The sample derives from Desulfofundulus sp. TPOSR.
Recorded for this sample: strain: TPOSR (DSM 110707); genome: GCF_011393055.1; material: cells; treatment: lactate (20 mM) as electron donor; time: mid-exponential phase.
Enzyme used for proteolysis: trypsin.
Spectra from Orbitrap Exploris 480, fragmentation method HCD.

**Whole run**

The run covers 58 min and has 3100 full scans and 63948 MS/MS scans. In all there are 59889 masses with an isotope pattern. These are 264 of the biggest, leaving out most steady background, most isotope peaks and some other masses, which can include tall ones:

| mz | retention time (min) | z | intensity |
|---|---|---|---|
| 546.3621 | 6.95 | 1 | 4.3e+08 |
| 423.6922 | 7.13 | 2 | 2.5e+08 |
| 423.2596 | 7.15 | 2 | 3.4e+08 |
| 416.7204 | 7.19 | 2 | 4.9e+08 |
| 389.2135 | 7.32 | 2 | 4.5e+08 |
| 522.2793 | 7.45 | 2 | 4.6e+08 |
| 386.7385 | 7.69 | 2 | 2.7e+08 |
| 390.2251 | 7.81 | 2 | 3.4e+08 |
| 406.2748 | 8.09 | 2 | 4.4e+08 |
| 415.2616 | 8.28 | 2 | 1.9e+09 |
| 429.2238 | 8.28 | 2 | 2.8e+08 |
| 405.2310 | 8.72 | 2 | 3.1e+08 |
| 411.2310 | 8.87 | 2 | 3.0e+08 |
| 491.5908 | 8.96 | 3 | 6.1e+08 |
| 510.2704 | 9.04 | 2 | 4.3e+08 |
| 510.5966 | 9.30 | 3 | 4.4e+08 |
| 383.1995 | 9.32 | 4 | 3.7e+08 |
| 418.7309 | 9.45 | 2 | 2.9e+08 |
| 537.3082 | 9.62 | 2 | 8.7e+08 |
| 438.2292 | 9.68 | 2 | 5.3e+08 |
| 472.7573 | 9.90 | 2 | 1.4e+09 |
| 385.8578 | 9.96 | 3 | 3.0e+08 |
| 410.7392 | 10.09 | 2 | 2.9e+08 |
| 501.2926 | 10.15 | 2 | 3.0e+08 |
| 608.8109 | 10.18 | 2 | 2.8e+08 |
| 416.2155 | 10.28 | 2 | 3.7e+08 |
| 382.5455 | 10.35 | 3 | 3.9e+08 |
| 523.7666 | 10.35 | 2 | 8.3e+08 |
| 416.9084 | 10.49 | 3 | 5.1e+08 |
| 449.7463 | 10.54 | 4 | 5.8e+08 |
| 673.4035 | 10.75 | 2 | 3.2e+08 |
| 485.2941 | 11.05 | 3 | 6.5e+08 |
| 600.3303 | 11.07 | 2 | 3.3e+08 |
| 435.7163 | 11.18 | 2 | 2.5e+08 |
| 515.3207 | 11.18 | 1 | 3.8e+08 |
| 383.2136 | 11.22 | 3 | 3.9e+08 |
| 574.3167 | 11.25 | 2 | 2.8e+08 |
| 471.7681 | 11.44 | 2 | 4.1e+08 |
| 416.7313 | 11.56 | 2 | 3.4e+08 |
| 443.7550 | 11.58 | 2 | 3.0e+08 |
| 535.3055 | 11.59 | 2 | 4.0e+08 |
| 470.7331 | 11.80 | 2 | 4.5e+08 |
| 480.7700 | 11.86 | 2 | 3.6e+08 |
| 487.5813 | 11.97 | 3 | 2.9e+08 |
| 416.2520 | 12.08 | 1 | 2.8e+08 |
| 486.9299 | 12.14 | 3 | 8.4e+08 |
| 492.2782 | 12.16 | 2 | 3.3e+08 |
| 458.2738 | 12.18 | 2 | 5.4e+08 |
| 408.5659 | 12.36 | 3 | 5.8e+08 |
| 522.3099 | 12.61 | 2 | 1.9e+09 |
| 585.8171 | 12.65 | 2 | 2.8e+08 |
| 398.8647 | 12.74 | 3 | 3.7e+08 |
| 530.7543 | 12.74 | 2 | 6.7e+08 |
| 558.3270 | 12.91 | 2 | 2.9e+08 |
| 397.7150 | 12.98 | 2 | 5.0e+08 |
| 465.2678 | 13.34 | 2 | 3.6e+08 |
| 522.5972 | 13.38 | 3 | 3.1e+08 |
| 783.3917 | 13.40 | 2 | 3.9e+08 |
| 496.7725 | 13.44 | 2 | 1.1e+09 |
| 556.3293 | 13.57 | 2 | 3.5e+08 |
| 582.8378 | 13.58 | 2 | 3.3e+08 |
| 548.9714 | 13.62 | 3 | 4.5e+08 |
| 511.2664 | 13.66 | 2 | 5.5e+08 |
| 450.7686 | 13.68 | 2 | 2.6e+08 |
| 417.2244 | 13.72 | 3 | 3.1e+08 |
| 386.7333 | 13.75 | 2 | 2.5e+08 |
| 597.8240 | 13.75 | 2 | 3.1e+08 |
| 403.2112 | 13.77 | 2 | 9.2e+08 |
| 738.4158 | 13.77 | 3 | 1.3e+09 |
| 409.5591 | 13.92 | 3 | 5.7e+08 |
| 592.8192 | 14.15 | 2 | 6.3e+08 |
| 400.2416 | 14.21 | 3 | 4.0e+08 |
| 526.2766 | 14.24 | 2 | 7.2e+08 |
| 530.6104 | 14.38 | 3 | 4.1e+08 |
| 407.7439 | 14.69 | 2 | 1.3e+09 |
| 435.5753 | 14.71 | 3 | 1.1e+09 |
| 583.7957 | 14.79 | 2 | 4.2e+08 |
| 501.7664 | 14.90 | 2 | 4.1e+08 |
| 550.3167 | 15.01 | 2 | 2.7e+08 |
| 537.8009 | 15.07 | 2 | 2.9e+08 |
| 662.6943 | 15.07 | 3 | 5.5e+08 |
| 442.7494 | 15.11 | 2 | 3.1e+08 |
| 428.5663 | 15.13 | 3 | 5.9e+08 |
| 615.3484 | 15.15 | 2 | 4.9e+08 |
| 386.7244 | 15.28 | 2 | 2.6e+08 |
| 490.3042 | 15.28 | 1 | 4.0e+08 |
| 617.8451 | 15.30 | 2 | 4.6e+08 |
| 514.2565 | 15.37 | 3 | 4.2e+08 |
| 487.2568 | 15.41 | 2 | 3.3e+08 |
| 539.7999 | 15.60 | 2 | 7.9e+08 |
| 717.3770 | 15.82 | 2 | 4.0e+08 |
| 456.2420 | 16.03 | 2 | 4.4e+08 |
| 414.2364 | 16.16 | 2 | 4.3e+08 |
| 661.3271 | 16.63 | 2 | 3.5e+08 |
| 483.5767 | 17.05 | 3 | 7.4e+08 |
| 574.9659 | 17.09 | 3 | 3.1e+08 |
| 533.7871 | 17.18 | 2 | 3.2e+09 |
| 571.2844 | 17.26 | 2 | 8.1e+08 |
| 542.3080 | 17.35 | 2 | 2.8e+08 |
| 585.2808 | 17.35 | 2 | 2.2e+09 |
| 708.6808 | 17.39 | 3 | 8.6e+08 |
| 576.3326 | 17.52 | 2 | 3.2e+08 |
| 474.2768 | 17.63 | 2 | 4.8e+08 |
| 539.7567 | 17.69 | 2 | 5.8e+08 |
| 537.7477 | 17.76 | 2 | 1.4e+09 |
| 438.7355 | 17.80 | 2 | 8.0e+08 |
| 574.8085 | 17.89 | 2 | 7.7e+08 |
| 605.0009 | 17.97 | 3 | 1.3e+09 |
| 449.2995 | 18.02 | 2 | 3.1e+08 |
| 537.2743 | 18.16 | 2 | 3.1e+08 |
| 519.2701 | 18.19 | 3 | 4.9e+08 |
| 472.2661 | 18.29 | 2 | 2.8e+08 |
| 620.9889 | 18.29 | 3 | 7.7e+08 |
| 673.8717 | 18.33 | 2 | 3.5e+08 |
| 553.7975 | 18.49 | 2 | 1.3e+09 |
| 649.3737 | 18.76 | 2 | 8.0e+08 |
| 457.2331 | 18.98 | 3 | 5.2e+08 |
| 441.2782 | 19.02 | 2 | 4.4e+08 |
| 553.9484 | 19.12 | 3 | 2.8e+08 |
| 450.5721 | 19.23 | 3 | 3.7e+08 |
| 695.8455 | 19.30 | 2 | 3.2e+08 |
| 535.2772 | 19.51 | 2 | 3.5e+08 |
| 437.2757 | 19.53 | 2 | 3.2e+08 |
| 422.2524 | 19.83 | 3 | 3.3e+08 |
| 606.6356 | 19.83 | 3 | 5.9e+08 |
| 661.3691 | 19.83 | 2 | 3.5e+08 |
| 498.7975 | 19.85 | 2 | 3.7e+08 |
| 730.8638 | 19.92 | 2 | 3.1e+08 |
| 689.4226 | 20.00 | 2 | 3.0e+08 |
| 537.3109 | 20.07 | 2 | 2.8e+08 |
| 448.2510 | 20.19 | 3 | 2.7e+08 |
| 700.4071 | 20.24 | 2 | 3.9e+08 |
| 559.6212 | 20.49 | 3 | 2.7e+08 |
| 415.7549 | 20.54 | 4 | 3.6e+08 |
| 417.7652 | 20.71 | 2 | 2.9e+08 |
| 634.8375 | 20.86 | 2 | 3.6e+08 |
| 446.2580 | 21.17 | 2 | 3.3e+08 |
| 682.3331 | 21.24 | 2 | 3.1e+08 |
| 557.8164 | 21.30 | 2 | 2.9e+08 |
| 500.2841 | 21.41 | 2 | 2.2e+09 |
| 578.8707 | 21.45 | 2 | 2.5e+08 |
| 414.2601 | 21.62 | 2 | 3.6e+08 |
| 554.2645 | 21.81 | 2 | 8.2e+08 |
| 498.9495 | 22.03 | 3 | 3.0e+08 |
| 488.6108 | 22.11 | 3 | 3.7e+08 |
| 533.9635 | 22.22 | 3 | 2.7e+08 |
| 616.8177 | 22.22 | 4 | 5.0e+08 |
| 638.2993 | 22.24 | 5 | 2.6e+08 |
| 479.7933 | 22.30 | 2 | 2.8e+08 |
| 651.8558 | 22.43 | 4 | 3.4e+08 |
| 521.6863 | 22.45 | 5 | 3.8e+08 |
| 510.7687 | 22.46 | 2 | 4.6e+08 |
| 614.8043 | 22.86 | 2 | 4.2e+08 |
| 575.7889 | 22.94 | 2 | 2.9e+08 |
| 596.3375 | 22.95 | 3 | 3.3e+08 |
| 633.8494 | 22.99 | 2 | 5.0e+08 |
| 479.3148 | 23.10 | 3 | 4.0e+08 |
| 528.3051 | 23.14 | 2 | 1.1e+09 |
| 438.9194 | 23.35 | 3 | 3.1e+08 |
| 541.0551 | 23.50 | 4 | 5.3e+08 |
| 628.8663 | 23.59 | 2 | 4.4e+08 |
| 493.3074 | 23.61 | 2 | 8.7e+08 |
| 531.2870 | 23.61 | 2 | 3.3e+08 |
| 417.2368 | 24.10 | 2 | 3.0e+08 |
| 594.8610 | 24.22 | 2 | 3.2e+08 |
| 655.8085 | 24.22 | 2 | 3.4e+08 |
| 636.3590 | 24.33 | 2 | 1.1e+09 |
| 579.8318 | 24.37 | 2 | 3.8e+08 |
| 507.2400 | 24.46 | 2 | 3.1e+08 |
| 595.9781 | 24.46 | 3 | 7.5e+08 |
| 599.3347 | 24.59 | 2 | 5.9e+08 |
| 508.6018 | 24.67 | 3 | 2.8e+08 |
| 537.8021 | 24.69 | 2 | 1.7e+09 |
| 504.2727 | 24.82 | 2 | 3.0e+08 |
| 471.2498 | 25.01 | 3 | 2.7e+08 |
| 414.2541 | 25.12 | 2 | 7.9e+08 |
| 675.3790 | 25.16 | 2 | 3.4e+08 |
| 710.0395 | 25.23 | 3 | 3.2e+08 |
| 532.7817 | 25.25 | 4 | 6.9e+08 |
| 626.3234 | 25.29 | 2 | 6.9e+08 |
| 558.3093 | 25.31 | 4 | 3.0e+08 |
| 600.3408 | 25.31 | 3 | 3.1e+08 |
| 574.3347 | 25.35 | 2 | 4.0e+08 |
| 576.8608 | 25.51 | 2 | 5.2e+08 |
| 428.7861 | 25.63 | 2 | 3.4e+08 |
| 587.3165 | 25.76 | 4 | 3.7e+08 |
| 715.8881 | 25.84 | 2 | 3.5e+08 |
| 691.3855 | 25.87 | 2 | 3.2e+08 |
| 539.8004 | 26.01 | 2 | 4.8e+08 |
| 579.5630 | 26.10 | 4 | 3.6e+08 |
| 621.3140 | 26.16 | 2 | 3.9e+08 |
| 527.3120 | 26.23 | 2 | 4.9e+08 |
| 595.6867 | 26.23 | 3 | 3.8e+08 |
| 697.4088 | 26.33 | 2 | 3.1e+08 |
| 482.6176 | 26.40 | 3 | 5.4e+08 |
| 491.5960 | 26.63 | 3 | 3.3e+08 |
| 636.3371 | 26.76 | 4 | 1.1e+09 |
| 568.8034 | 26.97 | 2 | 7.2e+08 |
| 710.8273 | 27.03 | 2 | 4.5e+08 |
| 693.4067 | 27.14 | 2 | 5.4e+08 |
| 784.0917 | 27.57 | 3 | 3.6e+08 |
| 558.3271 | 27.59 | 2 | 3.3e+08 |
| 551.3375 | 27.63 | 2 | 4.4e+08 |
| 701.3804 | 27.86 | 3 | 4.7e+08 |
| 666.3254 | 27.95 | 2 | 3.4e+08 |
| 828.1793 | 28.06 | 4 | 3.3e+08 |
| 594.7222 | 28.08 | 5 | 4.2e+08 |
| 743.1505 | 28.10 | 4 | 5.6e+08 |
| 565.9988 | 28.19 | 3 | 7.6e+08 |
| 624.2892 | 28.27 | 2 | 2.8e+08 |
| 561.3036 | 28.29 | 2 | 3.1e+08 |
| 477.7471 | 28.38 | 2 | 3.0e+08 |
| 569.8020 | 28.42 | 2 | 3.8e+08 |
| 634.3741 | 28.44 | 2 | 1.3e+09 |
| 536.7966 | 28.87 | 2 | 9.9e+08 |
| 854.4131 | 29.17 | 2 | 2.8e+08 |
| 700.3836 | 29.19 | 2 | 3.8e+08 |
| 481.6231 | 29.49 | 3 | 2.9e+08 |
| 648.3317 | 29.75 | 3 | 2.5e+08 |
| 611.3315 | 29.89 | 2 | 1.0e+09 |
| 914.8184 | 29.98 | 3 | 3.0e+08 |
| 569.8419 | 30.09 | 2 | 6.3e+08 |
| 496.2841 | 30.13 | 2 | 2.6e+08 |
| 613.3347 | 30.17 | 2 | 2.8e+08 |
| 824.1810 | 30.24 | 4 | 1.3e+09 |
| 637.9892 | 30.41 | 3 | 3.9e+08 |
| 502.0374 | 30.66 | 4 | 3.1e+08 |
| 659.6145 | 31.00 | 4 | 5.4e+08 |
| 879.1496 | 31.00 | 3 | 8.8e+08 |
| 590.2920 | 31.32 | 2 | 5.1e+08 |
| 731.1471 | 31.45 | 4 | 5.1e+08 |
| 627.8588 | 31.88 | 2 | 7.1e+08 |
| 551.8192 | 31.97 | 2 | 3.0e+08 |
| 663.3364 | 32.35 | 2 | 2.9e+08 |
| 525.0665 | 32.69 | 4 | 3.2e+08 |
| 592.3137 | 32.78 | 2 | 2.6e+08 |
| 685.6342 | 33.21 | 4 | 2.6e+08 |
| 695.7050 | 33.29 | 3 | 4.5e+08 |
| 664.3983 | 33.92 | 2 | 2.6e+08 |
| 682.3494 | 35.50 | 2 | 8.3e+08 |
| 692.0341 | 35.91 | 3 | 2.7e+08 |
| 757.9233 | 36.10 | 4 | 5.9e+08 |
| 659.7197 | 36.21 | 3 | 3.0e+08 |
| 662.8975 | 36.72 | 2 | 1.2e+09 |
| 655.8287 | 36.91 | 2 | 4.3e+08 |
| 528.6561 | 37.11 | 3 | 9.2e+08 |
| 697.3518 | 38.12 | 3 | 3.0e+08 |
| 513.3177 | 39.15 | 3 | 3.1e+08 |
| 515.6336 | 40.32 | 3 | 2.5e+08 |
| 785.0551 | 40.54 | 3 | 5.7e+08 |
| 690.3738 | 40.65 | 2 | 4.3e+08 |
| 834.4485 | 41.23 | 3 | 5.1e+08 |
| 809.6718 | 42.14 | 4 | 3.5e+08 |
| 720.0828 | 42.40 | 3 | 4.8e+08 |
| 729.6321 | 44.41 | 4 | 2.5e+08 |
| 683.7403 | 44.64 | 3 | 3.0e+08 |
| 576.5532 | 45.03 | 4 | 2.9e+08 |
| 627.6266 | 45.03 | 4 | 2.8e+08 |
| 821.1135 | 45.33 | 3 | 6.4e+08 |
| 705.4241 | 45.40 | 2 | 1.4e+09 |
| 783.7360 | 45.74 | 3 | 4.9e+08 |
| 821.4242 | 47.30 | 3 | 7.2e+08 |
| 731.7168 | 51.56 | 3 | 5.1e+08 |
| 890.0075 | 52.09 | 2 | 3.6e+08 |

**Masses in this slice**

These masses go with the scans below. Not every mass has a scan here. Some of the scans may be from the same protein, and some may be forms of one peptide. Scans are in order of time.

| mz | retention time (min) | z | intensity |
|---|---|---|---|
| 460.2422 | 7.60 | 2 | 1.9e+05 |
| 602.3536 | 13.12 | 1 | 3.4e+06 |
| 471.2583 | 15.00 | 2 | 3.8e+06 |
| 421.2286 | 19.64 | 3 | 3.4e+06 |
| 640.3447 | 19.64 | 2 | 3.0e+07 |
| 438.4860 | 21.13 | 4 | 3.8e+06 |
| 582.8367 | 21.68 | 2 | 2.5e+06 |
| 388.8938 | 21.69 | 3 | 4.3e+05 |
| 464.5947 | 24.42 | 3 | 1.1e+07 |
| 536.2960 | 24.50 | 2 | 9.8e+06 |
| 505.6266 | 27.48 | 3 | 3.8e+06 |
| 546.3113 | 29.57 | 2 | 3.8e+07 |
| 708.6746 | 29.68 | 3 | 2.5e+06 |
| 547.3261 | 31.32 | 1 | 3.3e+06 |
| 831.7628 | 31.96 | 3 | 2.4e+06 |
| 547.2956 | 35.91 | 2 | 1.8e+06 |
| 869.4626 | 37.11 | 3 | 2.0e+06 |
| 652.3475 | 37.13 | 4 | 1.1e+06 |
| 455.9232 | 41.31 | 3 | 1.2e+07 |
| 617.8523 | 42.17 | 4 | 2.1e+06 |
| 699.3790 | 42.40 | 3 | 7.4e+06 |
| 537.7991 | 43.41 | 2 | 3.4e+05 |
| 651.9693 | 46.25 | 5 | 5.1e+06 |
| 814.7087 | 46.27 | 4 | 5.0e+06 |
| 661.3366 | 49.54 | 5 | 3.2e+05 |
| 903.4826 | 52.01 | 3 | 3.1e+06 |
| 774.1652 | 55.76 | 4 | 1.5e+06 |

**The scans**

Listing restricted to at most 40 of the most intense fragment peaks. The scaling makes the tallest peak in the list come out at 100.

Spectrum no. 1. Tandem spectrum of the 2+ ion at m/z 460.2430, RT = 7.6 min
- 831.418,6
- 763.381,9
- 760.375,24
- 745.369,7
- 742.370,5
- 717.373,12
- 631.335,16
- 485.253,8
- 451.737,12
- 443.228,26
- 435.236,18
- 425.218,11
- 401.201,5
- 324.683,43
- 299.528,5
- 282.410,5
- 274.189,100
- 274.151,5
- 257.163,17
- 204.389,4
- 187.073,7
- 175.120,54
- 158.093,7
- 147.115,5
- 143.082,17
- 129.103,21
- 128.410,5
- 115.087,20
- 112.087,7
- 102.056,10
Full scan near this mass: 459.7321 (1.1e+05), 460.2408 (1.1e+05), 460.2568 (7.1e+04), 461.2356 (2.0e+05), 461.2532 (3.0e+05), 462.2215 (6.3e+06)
Peptide: unknown

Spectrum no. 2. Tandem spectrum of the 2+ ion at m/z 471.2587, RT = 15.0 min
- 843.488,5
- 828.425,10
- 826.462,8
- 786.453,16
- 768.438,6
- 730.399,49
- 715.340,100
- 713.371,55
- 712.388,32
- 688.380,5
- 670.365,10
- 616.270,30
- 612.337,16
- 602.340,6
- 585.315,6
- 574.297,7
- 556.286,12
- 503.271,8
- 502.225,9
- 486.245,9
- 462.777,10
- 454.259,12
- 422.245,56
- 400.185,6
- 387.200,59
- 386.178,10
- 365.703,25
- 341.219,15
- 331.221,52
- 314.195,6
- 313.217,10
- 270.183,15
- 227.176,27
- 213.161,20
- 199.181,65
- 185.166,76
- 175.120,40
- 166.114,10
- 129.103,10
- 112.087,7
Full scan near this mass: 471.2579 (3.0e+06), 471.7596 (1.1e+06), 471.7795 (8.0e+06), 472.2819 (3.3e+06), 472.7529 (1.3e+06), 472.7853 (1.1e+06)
Peptide: LIVNDPDR (0.99)
From: Uncharacterized conserved protein, contains tandem ACT domains (SAMN02745219_02954, A0A1M6KRE1, Desulfofundulus thermosubterraneus)
Peak annotations:
- 175.120: y_1
- 387.200: y_3
- 502.225: y_4
- 616.270: y_5
- 715.340: y_6
- 828.425: y_7
- 227.176: b_2
- 199.181: a_2
- 112.087: imm R-NH3

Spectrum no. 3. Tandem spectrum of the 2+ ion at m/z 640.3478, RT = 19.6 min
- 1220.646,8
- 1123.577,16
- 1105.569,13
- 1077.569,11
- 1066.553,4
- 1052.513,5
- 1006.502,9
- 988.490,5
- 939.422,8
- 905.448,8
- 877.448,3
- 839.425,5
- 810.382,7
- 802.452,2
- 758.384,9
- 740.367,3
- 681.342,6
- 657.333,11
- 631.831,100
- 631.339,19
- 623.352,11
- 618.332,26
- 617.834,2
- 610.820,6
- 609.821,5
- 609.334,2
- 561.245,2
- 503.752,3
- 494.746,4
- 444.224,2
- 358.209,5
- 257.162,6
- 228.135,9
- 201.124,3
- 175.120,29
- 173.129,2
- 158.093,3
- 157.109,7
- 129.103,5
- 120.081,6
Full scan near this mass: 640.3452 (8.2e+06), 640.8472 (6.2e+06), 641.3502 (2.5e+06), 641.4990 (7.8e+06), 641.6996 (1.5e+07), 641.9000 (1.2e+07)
Peptide: RGGGLSETFTVR (0.90)
From: Large ribosomal subunit protein bL19 (rplS, A0A1M6KV44, Desulfofundulus thermosubterraneus)
Peak annotations:
- 175.120: y_1
- 623.352: y_5
- 839.425: y_7
- 1066.553: y_10
- 1123.577: y_11
- 657.333: b_7
- 758.384: b_8
- 905.448: b_9
- 1006.502: b_10
- 503.752: b_10 2+
- 1105.569: b_11
- 157.109: y_1-H2O
- 158.093: y_1-NH3
- 257.162: y_2-NH3
- 358.209: y_3-NH3
- 740.367: b_8-H2O
- 444.224: b_9-H2O 2+
- 988.490: b_10-H2O
- 494.746: b_10-H2O 2+
- 1077.569: a_11
- 631.339: precursor-H2O 2+
- 631.831: precursor-NH3 2+
- 173.129: internal LS-CO
- 201.124: internal LS
- 228.135: internal GGL
- 120.081: imm F

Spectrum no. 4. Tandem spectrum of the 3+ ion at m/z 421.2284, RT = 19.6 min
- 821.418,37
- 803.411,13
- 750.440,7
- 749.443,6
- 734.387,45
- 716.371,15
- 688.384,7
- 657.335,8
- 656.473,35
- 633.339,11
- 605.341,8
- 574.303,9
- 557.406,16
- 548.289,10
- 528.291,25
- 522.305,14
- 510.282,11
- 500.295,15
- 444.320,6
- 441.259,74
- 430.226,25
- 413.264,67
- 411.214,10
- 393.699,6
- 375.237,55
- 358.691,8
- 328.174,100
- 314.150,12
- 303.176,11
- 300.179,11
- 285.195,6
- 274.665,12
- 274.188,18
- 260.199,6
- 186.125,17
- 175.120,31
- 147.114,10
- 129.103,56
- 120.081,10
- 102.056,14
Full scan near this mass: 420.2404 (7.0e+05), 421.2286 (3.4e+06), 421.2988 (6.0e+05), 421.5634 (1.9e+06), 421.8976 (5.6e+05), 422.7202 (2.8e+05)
Against scan 3, the neutral mass is about 18.02 Da lighter. Recurring here: scan 3's b_7 and y_1. Shifted by that mass: that scan's y_5 to 605.341, y_7 to 821.418.
Peptide: RGGGLSET(-h2o)FTVR (0.90)
From: Large ribosomal subunit protein bL19 (rplS, A0A1M6KV44, Desulfofundulus thermosubterraneus)
Peak annotations:
- 175.120: y_1
- 274.188: y_2
- 375.237: y_3
- 522.305: y_4
- 605.341: y_5
- 303.176: y_5 2+
- 734.387: y_6
- 821.418: y_7
- 411.214: y_7 2+
- 328.174: b_4
- 441.259: b_5
- 528.291: b_6
- 657.335: b_7
- 716.371: y_6-H2O
- 358.691: y_6-H2O 2+
- 803.411: y_7-H2O
- 510.282: b_6-H2O
- 300.179: a_4
- 413.264: a_5
- 500.295: a_6
- 102.056: imm E
- 120.081: imm F

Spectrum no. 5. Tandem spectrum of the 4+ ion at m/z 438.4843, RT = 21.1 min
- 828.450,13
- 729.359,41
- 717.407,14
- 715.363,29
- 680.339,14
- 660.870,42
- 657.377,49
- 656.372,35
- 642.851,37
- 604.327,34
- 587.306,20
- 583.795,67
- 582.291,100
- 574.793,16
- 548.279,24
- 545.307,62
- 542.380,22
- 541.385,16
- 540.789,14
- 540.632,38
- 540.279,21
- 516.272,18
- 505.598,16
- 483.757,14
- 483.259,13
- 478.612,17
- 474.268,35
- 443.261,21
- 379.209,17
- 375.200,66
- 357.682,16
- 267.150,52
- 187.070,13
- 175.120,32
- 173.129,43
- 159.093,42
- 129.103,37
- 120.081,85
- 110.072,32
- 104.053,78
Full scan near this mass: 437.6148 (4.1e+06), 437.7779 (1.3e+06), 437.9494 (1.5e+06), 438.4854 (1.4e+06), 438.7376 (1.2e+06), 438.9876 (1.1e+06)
Peptide: MGEILKNHLQAHFGR (0.90)
From: Superfamily II DNA or RNA helicase, SNF2 family (SAMN02745219_02392, A0A1M6IPZ6, Desulfofundulus thermosubterraneus)
Peak annotations:
- 175.120: y_1
- 379.209: y_3
- 516.272: y_4
- 587.306: y_5
- 715.363: y_6
- 828.450: y_7
- 483.259: y_8 2+
- 540.279: y_9 2+
- 604.327: y_10 2+
- 660.870: y_11 2+
- 717.407: y_12 2+
- 478.612: y_12 3+
- 540.632: y_14 3+
- 104.053: imm M
- 110.072: imm H
- 120.081: imm F
- 483.757: y_8 2+ iso1

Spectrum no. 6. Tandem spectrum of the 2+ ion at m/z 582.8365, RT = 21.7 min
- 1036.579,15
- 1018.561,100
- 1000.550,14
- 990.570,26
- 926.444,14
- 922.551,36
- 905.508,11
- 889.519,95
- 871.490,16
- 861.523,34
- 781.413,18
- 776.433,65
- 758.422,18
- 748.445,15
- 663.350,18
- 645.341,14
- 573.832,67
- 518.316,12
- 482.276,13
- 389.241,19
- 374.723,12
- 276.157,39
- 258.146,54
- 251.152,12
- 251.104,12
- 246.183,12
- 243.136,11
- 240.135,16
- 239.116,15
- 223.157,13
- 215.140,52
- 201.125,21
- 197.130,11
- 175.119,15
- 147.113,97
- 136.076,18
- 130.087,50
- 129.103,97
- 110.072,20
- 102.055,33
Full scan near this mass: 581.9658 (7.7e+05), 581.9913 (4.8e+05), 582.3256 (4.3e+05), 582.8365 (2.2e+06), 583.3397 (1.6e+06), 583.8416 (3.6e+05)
Peptide: EITRYLLEK (0.99)
From: LAO/AO transport system kinase (SAMN02745219_00931, A0A1M6DIX7, Desulfofundulus thermosubterraneus)
Peak annotations:
- 147.113: y_1
- 276.157: y_2
- 389.241: y_3
- 518.316: y_8 2+
- 243.136: b_2
- 663.350: b_5
- 776.433: b_6
- 889.519: b_7
- 1018.561: b_8
- 129.103: y_1-H2O
- 130.087: y_1-NH3
- 258.146: y_2-H2O
- 905.508: y_7-NH3
- 482.276: b_4-H2O
- 645.341: b_5-H2O
- 758.422: b_6-H2O
- 1000.550: b_8-H2O
- 102.055: a_1
- 215.140: a_2
- 861.523: a_7
- 990.570: a_8
- 573.832: precursor-H2O 2+
- 136.076: imm Y

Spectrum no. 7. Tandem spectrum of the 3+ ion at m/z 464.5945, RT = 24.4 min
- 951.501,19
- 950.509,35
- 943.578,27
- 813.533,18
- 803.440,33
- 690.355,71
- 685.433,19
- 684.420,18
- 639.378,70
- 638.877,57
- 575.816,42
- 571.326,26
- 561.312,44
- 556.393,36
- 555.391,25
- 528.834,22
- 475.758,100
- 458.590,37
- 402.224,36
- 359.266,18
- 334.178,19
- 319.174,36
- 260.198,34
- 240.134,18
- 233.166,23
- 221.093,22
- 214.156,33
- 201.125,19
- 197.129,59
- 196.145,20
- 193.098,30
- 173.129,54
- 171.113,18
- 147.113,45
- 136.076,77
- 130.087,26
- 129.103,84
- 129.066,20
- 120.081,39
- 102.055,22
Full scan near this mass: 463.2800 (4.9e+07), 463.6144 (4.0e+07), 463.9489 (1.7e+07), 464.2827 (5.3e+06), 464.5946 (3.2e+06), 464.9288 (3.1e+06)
Peptide: no reliable match

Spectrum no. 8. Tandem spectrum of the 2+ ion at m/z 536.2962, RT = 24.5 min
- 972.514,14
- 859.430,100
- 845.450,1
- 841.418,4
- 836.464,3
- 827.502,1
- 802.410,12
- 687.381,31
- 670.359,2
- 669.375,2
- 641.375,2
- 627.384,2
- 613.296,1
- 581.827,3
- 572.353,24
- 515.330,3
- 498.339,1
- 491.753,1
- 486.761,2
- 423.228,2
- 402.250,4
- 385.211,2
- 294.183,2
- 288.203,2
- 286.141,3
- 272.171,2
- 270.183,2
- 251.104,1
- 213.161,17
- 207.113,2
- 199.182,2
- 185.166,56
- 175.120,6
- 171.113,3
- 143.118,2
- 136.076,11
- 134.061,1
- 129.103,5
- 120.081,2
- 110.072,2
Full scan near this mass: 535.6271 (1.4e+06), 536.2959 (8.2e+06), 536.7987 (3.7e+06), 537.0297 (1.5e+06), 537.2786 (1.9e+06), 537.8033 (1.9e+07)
Peptide: VLGDN(deam)GINIR (0.99)
From: Uncharacterized conserved protein, contains tandem ACT domains (SAMN02745219_02954, A0A1M6KRE1, Desulfofundulus thermosubterraneus)
Peak annotations:
- 175.120: y_1
- 288.203: y_2
- 402.250: y_3
- 515.330: y_4
- 572.353: y_5
- 687.381: y_6
- 802.410: y_7
- 859.430: y_8
- 972.514: y_9
- 486.761: y_9 2+
- 213.161: b_2
- 270.183: b_3
- 385.211: b_4
- 670.359: y_6-NH3
- 841.418: y_8-H2O
- 185.166: a_2
- 143.118: internal LG-CO
- 171.113: internal LG
- 286.141: internal LGD

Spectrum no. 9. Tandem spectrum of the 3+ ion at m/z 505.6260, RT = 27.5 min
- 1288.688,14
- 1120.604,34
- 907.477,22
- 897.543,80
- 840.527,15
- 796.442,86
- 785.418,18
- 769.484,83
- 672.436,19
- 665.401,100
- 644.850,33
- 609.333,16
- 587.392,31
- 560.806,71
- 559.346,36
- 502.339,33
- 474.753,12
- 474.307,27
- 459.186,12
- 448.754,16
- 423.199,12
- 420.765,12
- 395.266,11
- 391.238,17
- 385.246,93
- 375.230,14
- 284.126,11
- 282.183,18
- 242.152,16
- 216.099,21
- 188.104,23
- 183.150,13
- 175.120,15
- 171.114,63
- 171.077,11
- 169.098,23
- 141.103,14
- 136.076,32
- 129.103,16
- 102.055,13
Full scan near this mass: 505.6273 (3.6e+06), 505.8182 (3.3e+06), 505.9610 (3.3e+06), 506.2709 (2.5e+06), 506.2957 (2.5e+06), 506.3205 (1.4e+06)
Peptide: LIEDFGAPIGLTIR (0.60) or LIEDFGAIPGLTIR (0.15)
Peak annotations, taking the likeliest candidate:
- 175.120: y_1
- 502.339: y_4
- 559.346: y_5
- 672.436: y_6
- 769.484: y_7
- 385.246: y_7 2+
- 840.527: y_8
- 420.765: y_8 2+
- 897.543: y_9
- 1288.688: y_12
- 644.850: y_12 2+
- 102.055: imm E

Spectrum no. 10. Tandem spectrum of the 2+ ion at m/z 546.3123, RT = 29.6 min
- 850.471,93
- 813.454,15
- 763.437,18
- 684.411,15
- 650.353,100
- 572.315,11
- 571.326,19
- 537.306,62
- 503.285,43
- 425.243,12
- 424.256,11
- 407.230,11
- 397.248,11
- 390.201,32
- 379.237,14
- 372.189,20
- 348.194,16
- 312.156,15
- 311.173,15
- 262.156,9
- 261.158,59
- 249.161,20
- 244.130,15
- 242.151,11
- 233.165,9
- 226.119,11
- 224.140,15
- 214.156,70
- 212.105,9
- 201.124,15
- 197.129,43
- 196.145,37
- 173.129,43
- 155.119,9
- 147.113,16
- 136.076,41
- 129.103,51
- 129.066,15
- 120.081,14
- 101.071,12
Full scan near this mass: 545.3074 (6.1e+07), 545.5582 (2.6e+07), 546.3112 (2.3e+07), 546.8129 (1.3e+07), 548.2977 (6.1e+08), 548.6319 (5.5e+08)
Peptide: QISIFLENK (0.99)
From: Uncharacterized conserved protein, contains tandem ACT domains (SAMN02745219_02954, A0A1M6KRE1, Desulfofundulus thermosubterraneus)
Peak annotations:
- 147.113: y_1
- 261.158: y_2
- 390.201: y_3
- 503.285: y_4
- 650.353: y_5
- 763.437: y_6
- 850.471: y_7
- 242.151: b_2
- 129.103: y_1-H2O
- 244.130: y_2-NH3
- 372.189: y_3-H2O
- 224.140: b_2-H2O
- 311.173: b_3-H2O
- 312.156: b_3-NH3
- 424.256: b_4-H2O
- 425.243: b_4-NH3
- 571.326: b_5-H2O
- 572.315: b_5-NH3
- 684.411: b_6-H2O
- 813.454: b_7-H2O
- 101.071: a_1
- 214.156: a_2
- 537.306: precursor-H2O 2+
- 173.129: internal IS-CO
- 201.124: internal IS
- 348.194: internal SIF
- 120.081: imm F

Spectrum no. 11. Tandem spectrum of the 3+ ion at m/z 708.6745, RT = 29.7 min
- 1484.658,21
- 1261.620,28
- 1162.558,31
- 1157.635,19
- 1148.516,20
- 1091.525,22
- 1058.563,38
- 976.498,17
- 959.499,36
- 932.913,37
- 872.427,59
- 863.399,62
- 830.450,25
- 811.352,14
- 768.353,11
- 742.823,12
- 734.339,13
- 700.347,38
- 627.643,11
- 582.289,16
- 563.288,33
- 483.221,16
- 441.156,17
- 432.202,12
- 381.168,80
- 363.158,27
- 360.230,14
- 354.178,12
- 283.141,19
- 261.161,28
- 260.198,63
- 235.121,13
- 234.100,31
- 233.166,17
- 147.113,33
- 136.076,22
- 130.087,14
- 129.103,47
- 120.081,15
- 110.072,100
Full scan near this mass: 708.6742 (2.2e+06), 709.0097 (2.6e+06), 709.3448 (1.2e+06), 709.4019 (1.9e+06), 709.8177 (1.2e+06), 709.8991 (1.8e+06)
Peptide: GWHPGQAEVADLYHGMDLK (0.99)
From: Superfamily II DNA or RNA helicase, SNF2 family (SAMN02745219_02392, A0A1M6IPZ6, Desulfofundulus thermosubterraneus)
Peak annotations:
- 147.113: y_1
- 260.198: y_2
- 563.288: y_5
- 700.347: y_6
- 976.498: y_8
- 1091.525: y_9
- 1162.558: y_10
- 872.427: y_16 2+
- 627.643: y_17 3+
- 381.168: b_3
- 734.339: b_7
- 1148.516: b_11
- 932.913: b_17 2+
- 129.103: y_1-H2O
- 130.087: y_1-NH3
- 363.158: b_3-H2O
- 235.121: internal HP
- 283.141: internal PGQ
- 354.178: internal PGQA
- 441.156: internal HGMD
- 483.221: internal PGQAE
- 582.289: internal PGQAEV
- 110.072: imm H
- 136.076: imm Y

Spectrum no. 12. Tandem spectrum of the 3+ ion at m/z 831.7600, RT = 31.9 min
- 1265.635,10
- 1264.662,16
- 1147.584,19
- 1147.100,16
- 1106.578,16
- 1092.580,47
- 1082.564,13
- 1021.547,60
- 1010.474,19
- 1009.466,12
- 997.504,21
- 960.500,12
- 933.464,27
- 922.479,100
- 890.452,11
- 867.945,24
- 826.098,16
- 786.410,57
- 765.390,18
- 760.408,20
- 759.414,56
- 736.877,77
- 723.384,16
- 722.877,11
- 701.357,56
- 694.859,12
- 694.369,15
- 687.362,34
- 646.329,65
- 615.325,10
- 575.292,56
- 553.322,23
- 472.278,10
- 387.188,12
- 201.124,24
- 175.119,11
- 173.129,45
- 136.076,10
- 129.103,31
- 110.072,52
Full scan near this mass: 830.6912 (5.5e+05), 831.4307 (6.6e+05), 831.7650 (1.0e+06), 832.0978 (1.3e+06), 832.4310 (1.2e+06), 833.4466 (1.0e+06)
Peptide: SIEGLKSLYDTGHAVYLAGAGNTR (0.90)
From: CoB--CoM heterodisulfide reductase subunit C (SAMN02745219_00974, A0A1M6DMA6, Desulfofundulus thermosubterraneus)
Peak annotations:
- 175.119: y_1
- 575.292: y_6
- 646.329: y_7
- 759.414: y_8
- 922.479: y_9
- 1021.547: y_10
- 1092.580: y_11
- 615.325: y_12 2+
- 933.464: y_18 2+
- 997.504: y_19 2+
- 1082.564: y_21 2+
- 201.124: b_2
- 387.188: b_4
- 1106.578: b_10
- 701.357: b_13 2+
- 736.877: b_14 2+
- 786.410: b_15 2+
- 867.945: b_16 2+
- 173.129: a_2
- 826.098: precursor-NH3 3+
- 110.072: imm H
- 136.076: imm Y

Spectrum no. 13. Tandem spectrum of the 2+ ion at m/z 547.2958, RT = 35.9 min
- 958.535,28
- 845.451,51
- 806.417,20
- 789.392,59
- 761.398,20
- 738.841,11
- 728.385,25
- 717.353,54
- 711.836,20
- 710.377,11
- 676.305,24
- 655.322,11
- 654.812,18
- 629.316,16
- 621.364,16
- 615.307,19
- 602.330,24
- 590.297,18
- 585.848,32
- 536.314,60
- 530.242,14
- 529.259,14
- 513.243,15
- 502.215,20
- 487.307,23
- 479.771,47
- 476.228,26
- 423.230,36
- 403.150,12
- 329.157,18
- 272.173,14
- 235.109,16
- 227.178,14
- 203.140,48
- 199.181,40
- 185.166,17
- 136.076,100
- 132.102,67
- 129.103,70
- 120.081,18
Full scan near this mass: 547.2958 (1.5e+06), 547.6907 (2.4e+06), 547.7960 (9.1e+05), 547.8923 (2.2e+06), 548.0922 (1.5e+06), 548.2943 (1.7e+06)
Peptide: ILSGEEVYAL (0.99)
From: Uncharacterized conserved protein, contains tandem ACT domains (SAMN02745219_02954, A0A1M6KRE1, Desulfofundulus thermosubterraneus)
Peak annotations:
- 132.102: y_1
- 203.140: y_2
- 227.178: b_2
- 629.316: b_6
- 728.385: b_7
- 710.377: b_7-H2O
- 199.181: a_2
- 403.150: internal SGEE
- 136.076: imm Y
Looks chimeric with: RPDGSYIKFDENAAVIIKDDKSPR [z=5] - y_2 272.173, b_5 513.243, y_5 602.330, b_6 676.305, y_6 717.353, b_7 789.392, y_7 845.451, y_8 958.535

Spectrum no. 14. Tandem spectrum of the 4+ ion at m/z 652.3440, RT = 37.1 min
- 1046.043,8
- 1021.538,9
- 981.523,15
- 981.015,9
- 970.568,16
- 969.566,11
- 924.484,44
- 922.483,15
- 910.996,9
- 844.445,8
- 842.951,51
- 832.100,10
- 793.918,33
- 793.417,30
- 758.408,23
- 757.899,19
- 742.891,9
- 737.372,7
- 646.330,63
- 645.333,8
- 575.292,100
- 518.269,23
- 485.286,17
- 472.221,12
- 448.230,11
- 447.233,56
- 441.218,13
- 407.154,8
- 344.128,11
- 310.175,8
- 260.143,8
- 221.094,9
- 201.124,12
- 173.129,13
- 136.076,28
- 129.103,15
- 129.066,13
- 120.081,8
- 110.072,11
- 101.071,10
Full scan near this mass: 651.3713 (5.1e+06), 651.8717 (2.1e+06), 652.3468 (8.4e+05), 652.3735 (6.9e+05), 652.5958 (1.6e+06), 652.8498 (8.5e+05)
Compared with scan 12, this peptide measures about 113.09 Da heavier. Shared peaks include scan 12's y_6, y_7, y_9 and y_10. Shifted by that mass, divided by the ion's charge: that scan's b_13 2+ to 757.899 (b_14 2+ here), b_14 2+ to 793.417 (b_15 2+ here), b_15 2+ to 842.951 (b_16 2+ here), b_16 2+ to 924.484 (b_17 2+ here).
Peptide: LSIEGLKSLYDTGHAVYLAGAGNTR (0.90)
From: CoB--CoM heterodisulfide reductase subunit C (SAMN02745219_00974, A0A1M6DMA6, Desulfofundulus thermosubterraneus)
Peak annotations:
- 447.233: y_4
- 518.269: y_5
- 575.292: y_6
- 646.330: y_7
- 922.483: y_9
- 1021.538: y_10
- 201.124: b_2
- 757.899: b_14 2+
- 793.417: b_15 2+
- 842.951: b_16 2+
- 924.484: b_17 2+
- 173.129: a_2
- 101.071: internal AG-CO
- 129.066: internal AG
- 110.072: imm H
- 136.076: imm Y
- 758.408: b_14 2+ iso1
- 793.918: b_15 2+ iso1

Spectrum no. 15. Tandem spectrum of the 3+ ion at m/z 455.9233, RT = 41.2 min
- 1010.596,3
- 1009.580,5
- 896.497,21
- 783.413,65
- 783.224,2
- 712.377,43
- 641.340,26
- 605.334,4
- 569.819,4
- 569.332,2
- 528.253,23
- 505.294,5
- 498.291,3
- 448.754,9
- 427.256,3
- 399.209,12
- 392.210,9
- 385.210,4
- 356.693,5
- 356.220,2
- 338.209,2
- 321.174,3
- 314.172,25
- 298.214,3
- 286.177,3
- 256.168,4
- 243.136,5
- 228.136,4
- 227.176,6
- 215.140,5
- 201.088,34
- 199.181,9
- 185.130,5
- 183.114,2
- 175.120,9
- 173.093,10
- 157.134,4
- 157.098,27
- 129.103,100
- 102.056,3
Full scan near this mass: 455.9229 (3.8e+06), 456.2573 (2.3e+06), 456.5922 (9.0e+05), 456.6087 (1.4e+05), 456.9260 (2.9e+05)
Peptide: GVAELLAAIESHR (0.99)
From: LAO/AO transport system kinase (SAMN02745219_00931, A0A1M6DIX7, Desulfofundulus thermosubterraneus)
Peak annotations:
- 175.120: y_1
- 399.209: y_3
- 528.253: y_4
- 641.340: y_5
- 321.174: y_5 2+
- 712.377: y_6
- 356.693: y_6 2+
- 783.413: y_7
- 392.210: y_7 2+
- 896.497: y_8
- 448.754: y_8 2+
- 1009.580: y_9
- 505.294: y_9 2+
- 569.819: y_10 2+
- 605.334: y_11 2+
- 157.098: b_2
- 228.136: b_3
- 129.103: a_2
- 157.134: internal LA-CO
- 173.093: internal AE-CO
- 185.130: internal LA
- 199.181: internal LL-CO
- 201.088: internal AE
- 215.140: internal EL-CO
- 227.176: internal LL
- 243.136: internal EL
- 256.168: internal LAA
- 298.214: internal LLA
- 314.172: internal AEL
- 338.209: internal ELL-H2O
- 356.220: internal ELL
- 385.210: internal AAIE
- 427.256: internal AELL
- 102.056: imm E

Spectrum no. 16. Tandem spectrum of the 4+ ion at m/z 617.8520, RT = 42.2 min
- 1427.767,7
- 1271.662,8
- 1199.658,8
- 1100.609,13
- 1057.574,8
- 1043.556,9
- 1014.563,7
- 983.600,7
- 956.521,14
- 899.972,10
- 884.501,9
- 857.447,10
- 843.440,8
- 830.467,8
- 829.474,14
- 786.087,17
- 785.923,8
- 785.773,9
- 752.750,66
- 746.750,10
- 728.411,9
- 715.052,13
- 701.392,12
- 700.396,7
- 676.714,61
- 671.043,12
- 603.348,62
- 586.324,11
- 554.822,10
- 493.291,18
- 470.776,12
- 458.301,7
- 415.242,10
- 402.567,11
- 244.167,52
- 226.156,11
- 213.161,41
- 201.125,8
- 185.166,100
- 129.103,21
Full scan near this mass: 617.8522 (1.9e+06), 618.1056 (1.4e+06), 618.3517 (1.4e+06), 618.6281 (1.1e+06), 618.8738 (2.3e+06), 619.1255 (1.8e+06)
Peptide: LVIDPDRFLVTVDGVKQDLTPK (0.99)
From: Stage 0 sporulation protein A homolog (SAMN02745219_00660, A0A1M6CG43, Desulfofundulus thermosubterraneus)
Peak annotations:
- 244.167: y_2
- 458.301: y_4
- 701.392: y_6
- 829.474: y_7
- 415.242: y_7 2+
- 493.291: y_9 2+
- 1100.609: y_10
- 1199.658: y_11
- 700.396: y_13 2+
- 830.467: y_15 2+
- 1014.563: y_18 2+
- 676.714: y_18 3+
- 715.052: y_19 3+
- 752.750: y_20 3+
- 785.773: y_21 3+
- 213.161: b_2
- 956.521: b_8
- 884.501: b_16 2+
- 671.043: b_18 3+
- 129.103: y_1-H2O
- 226.156: y_2-H2O
- 185.166: a_2
- 201.125: internal VT
- 728.411: internal PDRFLV

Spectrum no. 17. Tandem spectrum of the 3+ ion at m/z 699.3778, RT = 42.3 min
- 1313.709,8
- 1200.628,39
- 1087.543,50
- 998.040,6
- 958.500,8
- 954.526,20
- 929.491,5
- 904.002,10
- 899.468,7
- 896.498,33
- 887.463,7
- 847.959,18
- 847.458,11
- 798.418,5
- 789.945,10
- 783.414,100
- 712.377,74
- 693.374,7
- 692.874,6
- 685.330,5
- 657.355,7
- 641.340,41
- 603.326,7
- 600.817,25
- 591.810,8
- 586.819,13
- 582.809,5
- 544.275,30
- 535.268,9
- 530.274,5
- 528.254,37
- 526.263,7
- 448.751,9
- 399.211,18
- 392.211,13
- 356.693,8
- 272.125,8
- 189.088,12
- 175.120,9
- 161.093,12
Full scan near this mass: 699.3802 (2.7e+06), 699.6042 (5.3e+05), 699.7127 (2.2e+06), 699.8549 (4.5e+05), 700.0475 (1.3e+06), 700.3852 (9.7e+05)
Peptide: no reliable match

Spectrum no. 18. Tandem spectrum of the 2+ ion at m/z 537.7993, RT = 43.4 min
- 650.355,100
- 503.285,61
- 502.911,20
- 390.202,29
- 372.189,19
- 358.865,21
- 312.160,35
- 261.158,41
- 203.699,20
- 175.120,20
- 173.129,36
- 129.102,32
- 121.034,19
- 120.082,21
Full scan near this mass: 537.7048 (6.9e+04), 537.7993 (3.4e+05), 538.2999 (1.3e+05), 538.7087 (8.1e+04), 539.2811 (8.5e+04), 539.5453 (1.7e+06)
Compared with scan 10, this peptide measures about 17.03 Da lighter. Shared peaks include that scan's y_2, y_3, y_4 and y_5.
Peptide: (pyro)-QISIFLENK (0.99)
From: Uncharacterized conserved protein, contains tandem ACT domains (SAMN02745219_02954, A0A1M6KRE1, Desulfofundulus thermosubterraneus)
Peak annotations:
- 261.158: y_2
- 390.202: y_3
- 503.285: y_4
- 650.355: y_5
- 312.160: b_3
- 129.102: y_1-H2O
- 372.189: y_3-H2O
- 120.082: imm F

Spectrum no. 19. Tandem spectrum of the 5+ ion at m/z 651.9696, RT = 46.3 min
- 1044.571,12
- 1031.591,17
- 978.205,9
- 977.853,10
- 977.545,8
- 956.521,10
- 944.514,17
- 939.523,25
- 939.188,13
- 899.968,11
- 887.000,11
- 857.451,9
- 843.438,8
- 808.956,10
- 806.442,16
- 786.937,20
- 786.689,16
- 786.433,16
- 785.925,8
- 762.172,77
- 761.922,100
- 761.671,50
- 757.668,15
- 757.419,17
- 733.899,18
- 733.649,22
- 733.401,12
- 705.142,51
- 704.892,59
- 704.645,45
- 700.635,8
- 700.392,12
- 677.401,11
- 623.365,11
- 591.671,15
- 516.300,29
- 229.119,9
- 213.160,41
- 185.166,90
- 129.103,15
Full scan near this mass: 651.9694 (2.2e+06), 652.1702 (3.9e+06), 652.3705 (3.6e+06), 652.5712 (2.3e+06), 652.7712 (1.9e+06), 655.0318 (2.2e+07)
Against scan 16, the neutral mass is about 787.43 Da heavier. Shared peaks include that scan's b_2 and b_8. Shifted by that mass, divided by the ion's charge: scan 16's y_2 to 1031.591 (y_8 here), y_7 2+ to 808.956 (y_13 2+ here), y_9 2+ to 887.000 (y_15 2+ here), y_18 3+ to 939.188 (y_24 3+ here).
Peptide: LVIDPDRFLVTVDGVKQDLTPKEFELLR (0.90)
From: Stage 0 sporulation protein A homolog (SAMN02745219_00660, A0A1M6CG43, Desulfofundulus thermosubterraneus)
Peak annotations:
- 677.401: y_5
- 806.442: y_6
- 1031.591: y_8
- 516.300: y_8 2+
- 623.365: y_10 2+
- 808.956: y_13 2+
- 887.000: y_15 2+
- 591.671: y_15 3+
- 944.514: y_16 2+
- 1044.571: y_18 2+
- 939.188: y_24 3+
- 213.160: b_2
- 956.521: b_8
- 733.401: b_13-H2O 2+
- 733.899: b_13-NH3 2+
- 761.922: b_14-H2O 2+
- 939.523: b_17-H2O 2+
- 185.166: a_2
- 229.119: internal ID

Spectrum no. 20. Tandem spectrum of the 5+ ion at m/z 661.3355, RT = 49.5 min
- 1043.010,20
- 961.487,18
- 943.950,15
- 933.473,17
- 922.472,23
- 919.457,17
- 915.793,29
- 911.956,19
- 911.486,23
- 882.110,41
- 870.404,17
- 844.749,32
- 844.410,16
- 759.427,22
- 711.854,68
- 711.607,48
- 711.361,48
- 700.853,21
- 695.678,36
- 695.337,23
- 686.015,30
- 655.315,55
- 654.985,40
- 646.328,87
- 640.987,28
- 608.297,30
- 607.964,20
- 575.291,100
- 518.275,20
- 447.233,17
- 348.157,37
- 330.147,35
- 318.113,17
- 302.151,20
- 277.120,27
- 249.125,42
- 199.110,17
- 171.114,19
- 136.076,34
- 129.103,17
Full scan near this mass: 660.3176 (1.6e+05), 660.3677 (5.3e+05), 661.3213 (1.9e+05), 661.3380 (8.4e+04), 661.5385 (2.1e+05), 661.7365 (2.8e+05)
Peptide: EFALPTLSIEGLKSLYDTGHAVYLAGAGNTR with a calcium ion in place of two protons (+37.947 Da) (unlocalised) (0.40)
From: CoB--CoM heterodisulfide reductase subunit C (SAMN02745219_00974, A0A1M6DMA6, Desulfofundulus thermosubterraneus), if the peptide is right
Peak annotations:
- 447.233: y_4
- 518.275: y_5
- 575.291: y_6
- 646.328: y_7
- 922.472: y_9
- 933.473: y_18 2+
- 844.410: y_24 3+
- 882.110: y_25 3+
- 915.793: y_26 3+
- 277.120: b_2
- 348.157: b_3
- 330.147: b_3-H2O
- 249.125: a_2
- 171.114: internal GL
- 199.110: internal PT
- 136.076: imm Y
- 844.749: y_24 3+ iso1

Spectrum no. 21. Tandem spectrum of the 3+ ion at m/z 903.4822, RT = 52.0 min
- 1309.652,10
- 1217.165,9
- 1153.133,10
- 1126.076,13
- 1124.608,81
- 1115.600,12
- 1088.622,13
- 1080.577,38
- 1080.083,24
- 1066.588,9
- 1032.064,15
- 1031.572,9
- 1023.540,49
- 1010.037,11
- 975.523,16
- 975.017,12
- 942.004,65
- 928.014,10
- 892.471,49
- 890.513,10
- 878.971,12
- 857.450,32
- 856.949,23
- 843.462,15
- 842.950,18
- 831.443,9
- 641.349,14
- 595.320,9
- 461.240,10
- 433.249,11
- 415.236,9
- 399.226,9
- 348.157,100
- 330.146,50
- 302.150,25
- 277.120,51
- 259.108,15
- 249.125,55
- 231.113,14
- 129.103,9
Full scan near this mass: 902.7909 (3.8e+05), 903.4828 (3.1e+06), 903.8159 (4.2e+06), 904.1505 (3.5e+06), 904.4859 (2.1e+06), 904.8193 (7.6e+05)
Peptide: EFALPTLSIEGLKSLYDTGHAVYLA (0.60)
From: CoB--CoM heterodisulfide reductase subunit C (SAMN02745219_00974, A0A1M6DMA6, Desulfofundulus thermosubterraneus), if the peptide is right
Peak annotations:
- 831.443: y_8
- 1309.652: y_12
- 1124.608: y_21 2+
- 277.120: b_2
- 348.157: b_3
- 461.240: b_4
- 1115.600: y_21-H2O 2+
- 259.108: b_2-H2O
- 330.146: b_3-H2O
- 1010.037: b_19-NH3 2+
- 249.125: a_2
- 433.249: a_4
- 399.226: internal PTLS

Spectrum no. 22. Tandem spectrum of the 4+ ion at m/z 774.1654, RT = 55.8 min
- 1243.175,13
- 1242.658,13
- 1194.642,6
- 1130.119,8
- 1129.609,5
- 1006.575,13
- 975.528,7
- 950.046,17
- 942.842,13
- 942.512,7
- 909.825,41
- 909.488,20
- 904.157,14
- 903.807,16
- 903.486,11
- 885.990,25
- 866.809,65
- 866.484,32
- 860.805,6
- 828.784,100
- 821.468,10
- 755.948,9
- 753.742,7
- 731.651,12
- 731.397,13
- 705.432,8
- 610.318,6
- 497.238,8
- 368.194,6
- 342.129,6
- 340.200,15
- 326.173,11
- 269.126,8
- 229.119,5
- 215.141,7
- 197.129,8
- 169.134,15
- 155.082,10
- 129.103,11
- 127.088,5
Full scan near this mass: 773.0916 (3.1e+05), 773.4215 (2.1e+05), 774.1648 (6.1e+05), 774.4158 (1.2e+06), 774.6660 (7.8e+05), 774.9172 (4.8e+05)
Peptide: GGGPVELPEDMLKEMTGQLIAWRLPLSR (0.90)
From: Superfamily II DNA or RNA helicase, SNF2 family (SAMN02745219_02392, A0A1M6IPZ6, Desulfofundulus thermosubterraneus)
Peak annotations:
- 705.432: y_12 2+
- 755.948: y_13 2+
- 821.468: y_14 2+
- 885.990: y_15 2+
- 950.046: y_16 2+
- 1006.575: y_17 2+
- 1129.609: y_19 2+
- 1242.658: y_21 2+
- 828.784: y_21 3+
- 866.484: y_22 3+
- 909.488: y_23 3+
- 942.512: y_24 3+
- 731.397: y_25 4+
- 269.126: b_4
- 368.194: b_5
- 497.238: b_6
- 610.318: b_7
- 340.200: a_5
- 127.088: internal GP-CO
- 155.082: internal GP
- 169.134: internal PV-CO
- 197.129: internal PV
- 229.119: internal VE
- 326.173: internal PVE
- 342.129: internal PED
- 731.651: y_25 4+ iso1
- 909.825: y_23 3+ iso1
- 942.842: y_24 3+ iso1
- 1130.119: y_19 2+ iso1

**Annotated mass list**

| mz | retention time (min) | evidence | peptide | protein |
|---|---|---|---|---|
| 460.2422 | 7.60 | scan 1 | unknown | - |
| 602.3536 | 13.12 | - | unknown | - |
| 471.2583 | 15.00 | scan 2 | LIVNDPDR | Uncharacterized conserved protein, contains tandem ACT domains (A0A1M6KRE1) |
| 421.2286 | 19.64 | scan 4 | RGGGLSET(-h2o)FTVR | rplS |
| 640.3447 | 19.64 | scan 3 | RGGGLSETFTVR | rplS |
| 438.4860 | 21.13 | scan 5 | MGEILKNHLQAHFGR | Superfamily II DNA or RNA helicase, SNF2 family (A0A1M6IPZ6) |
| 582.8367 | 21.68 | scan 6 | EITRYLLEK | LAO/AO transport system kinase (A0A1M6DIX7) |
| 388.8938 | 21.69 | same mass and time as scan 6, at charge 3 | EITRYLLEK | LAO/AO transport system kinase (A0A1M6DIX7) |
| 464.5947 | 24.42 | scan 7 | unknown | - |
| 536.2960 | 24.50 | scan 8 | VLGDN(deam)GINIR | Uncharacterized conserved protein, contains tandem ACT domains (A0A1M6KRE1) |
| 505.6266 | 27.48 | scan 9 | LIEDFGAPIGLTIR (uncertain) | - |
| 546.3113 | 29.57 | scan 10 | QISIFLENK | Uncharacterized conserved protein, contains tandem ACT domains (A0A1M6KRE1) |
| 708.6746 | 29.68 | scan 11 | GWHPGQAEVADLYHGMDLK | Superfamily II DNA or RNA helicase, SNF2 family (A0A1M6IPZ6) |
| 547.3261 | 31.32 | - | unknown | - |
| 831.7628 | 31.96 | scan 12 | SIEGLKSLYDTGHAVYLAGAGNTR | CoB--CoM heterodisulfide reductase subunit C (A0A1M6DMA6) |
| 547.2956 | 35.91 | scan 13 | ILSGEEVYAL | Uncharacterized conserved protein, contains tandem ACT domains (A0A1M6KRE1) |
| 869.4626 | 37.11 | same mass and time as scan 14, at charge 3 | LSIEGLKSLYDTGHAVYLAGAGNTR | CoB--CoM heterodisulfide reductase subunit C (A0A1M6DMA6) |
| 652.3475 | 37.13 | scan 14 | LSIEGLKSLYDTGHAVYLAGAGNTR | CoB--CoM heterodisulfide reductase subunit C (A0A1M6DMA6) |
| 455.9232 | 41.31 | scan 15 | GVAELLAAIESHR | LAO/AO transport system kinase (A0A1M6DIX7) |
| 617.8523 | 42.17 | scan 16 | LVIDPDRFLVTVDGVKQDLTPK | Stage 0 sporulation protein A homolog (A0A1M6CG43) |
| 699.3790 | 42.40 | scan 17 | unknown | - |
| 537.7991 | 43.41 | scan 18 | (pyro)-QISIFLENK | Uncharacterized conserved protein, contains tandem ACT domains (A0A1M6KRE1) |
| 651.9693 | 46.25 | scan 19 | LVIDPDRFLVTVDGVKQDLTPKEFELLR | Stage 0 sporulation protein A homolog (A0A1M6CG43) |
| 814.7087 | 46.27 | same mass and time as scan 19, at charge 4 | LVIDPDRFLVTVDGVKQDLTPKEFELLR | Stage 0 sporulation protein A homolog (A0A1M6CG43) |
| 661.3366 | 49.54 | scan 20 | EFALPTLSIEGLKSLYDTGHAVYLAGAGNTR + a calcium ion in place of two protons (+37.947 Da) (site open) (only a guess) | CoB--CoM heterodisulfide reductase subunit C (A0A1M6DMA6), if the peptide is right |
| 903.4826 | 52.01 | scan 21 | EFALPTLSIEGLKSLYDTGHAVYLA (uncertain) | CoB--CoM heterodisulfide reductase subunit C (A0A1M6DMA6), if the peptide is right |
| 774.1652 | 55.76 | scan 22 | GGGPVELPEDMLKEMTGQLIAWRLPLSR | Superfamily II DNA or RNA helicase, SNF2 family (A0A1M6IPZ6) |

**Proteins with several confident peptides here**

- Scans 2, 8, 10, 13 and 18: 4 peptides of Uncharacterized conserved protein, contains tandem ACT domains (SAMN02745219_02954, A0A1M6KRE1, Desulfofundulus thermosubterraneus). These scans cover residues 5-13, 23-32, 47-54 and 134-143 of its 143 residues.
- Scans 5, 11 and 22: 3 peptides of Superfamily II DNA or RNA helicase, SNF2 family (SAMN02745219_02392, A0A1M6IPZ6, Desulfofundulus thermosubterraneus). These scans cover residues 48-66, 269-296 and 899-913 of its 1049 residues.
- Scans 6 and 15: 2 peptides of LAO/AO transport system kinase (SAMN02745219_00931, A0A1M6DIX7, Desulfofundulus thermosubterraneus). These scans cover residues 295-307 and 367-375 of its 398 residues.
- Scans 12 and 14: 2 peptides of CoB--CoM heterodisulfide reductase subunit C (SAMN02745219_00974, A0A1M6DMA6, Desulfofundulus thermosubterraneus). These scans cover residues 116-140 of its 184 residues. Scans 20 and 21 may belong here too.
- Scans 16 and 19: 2 peptides of Stage 0 sporulation protein A homolog (SAMN02745219_00660, A0A1M6CG43, Desulfofundulus thermosubterraneus). These scans cover residues 143-170 of its 236 residues.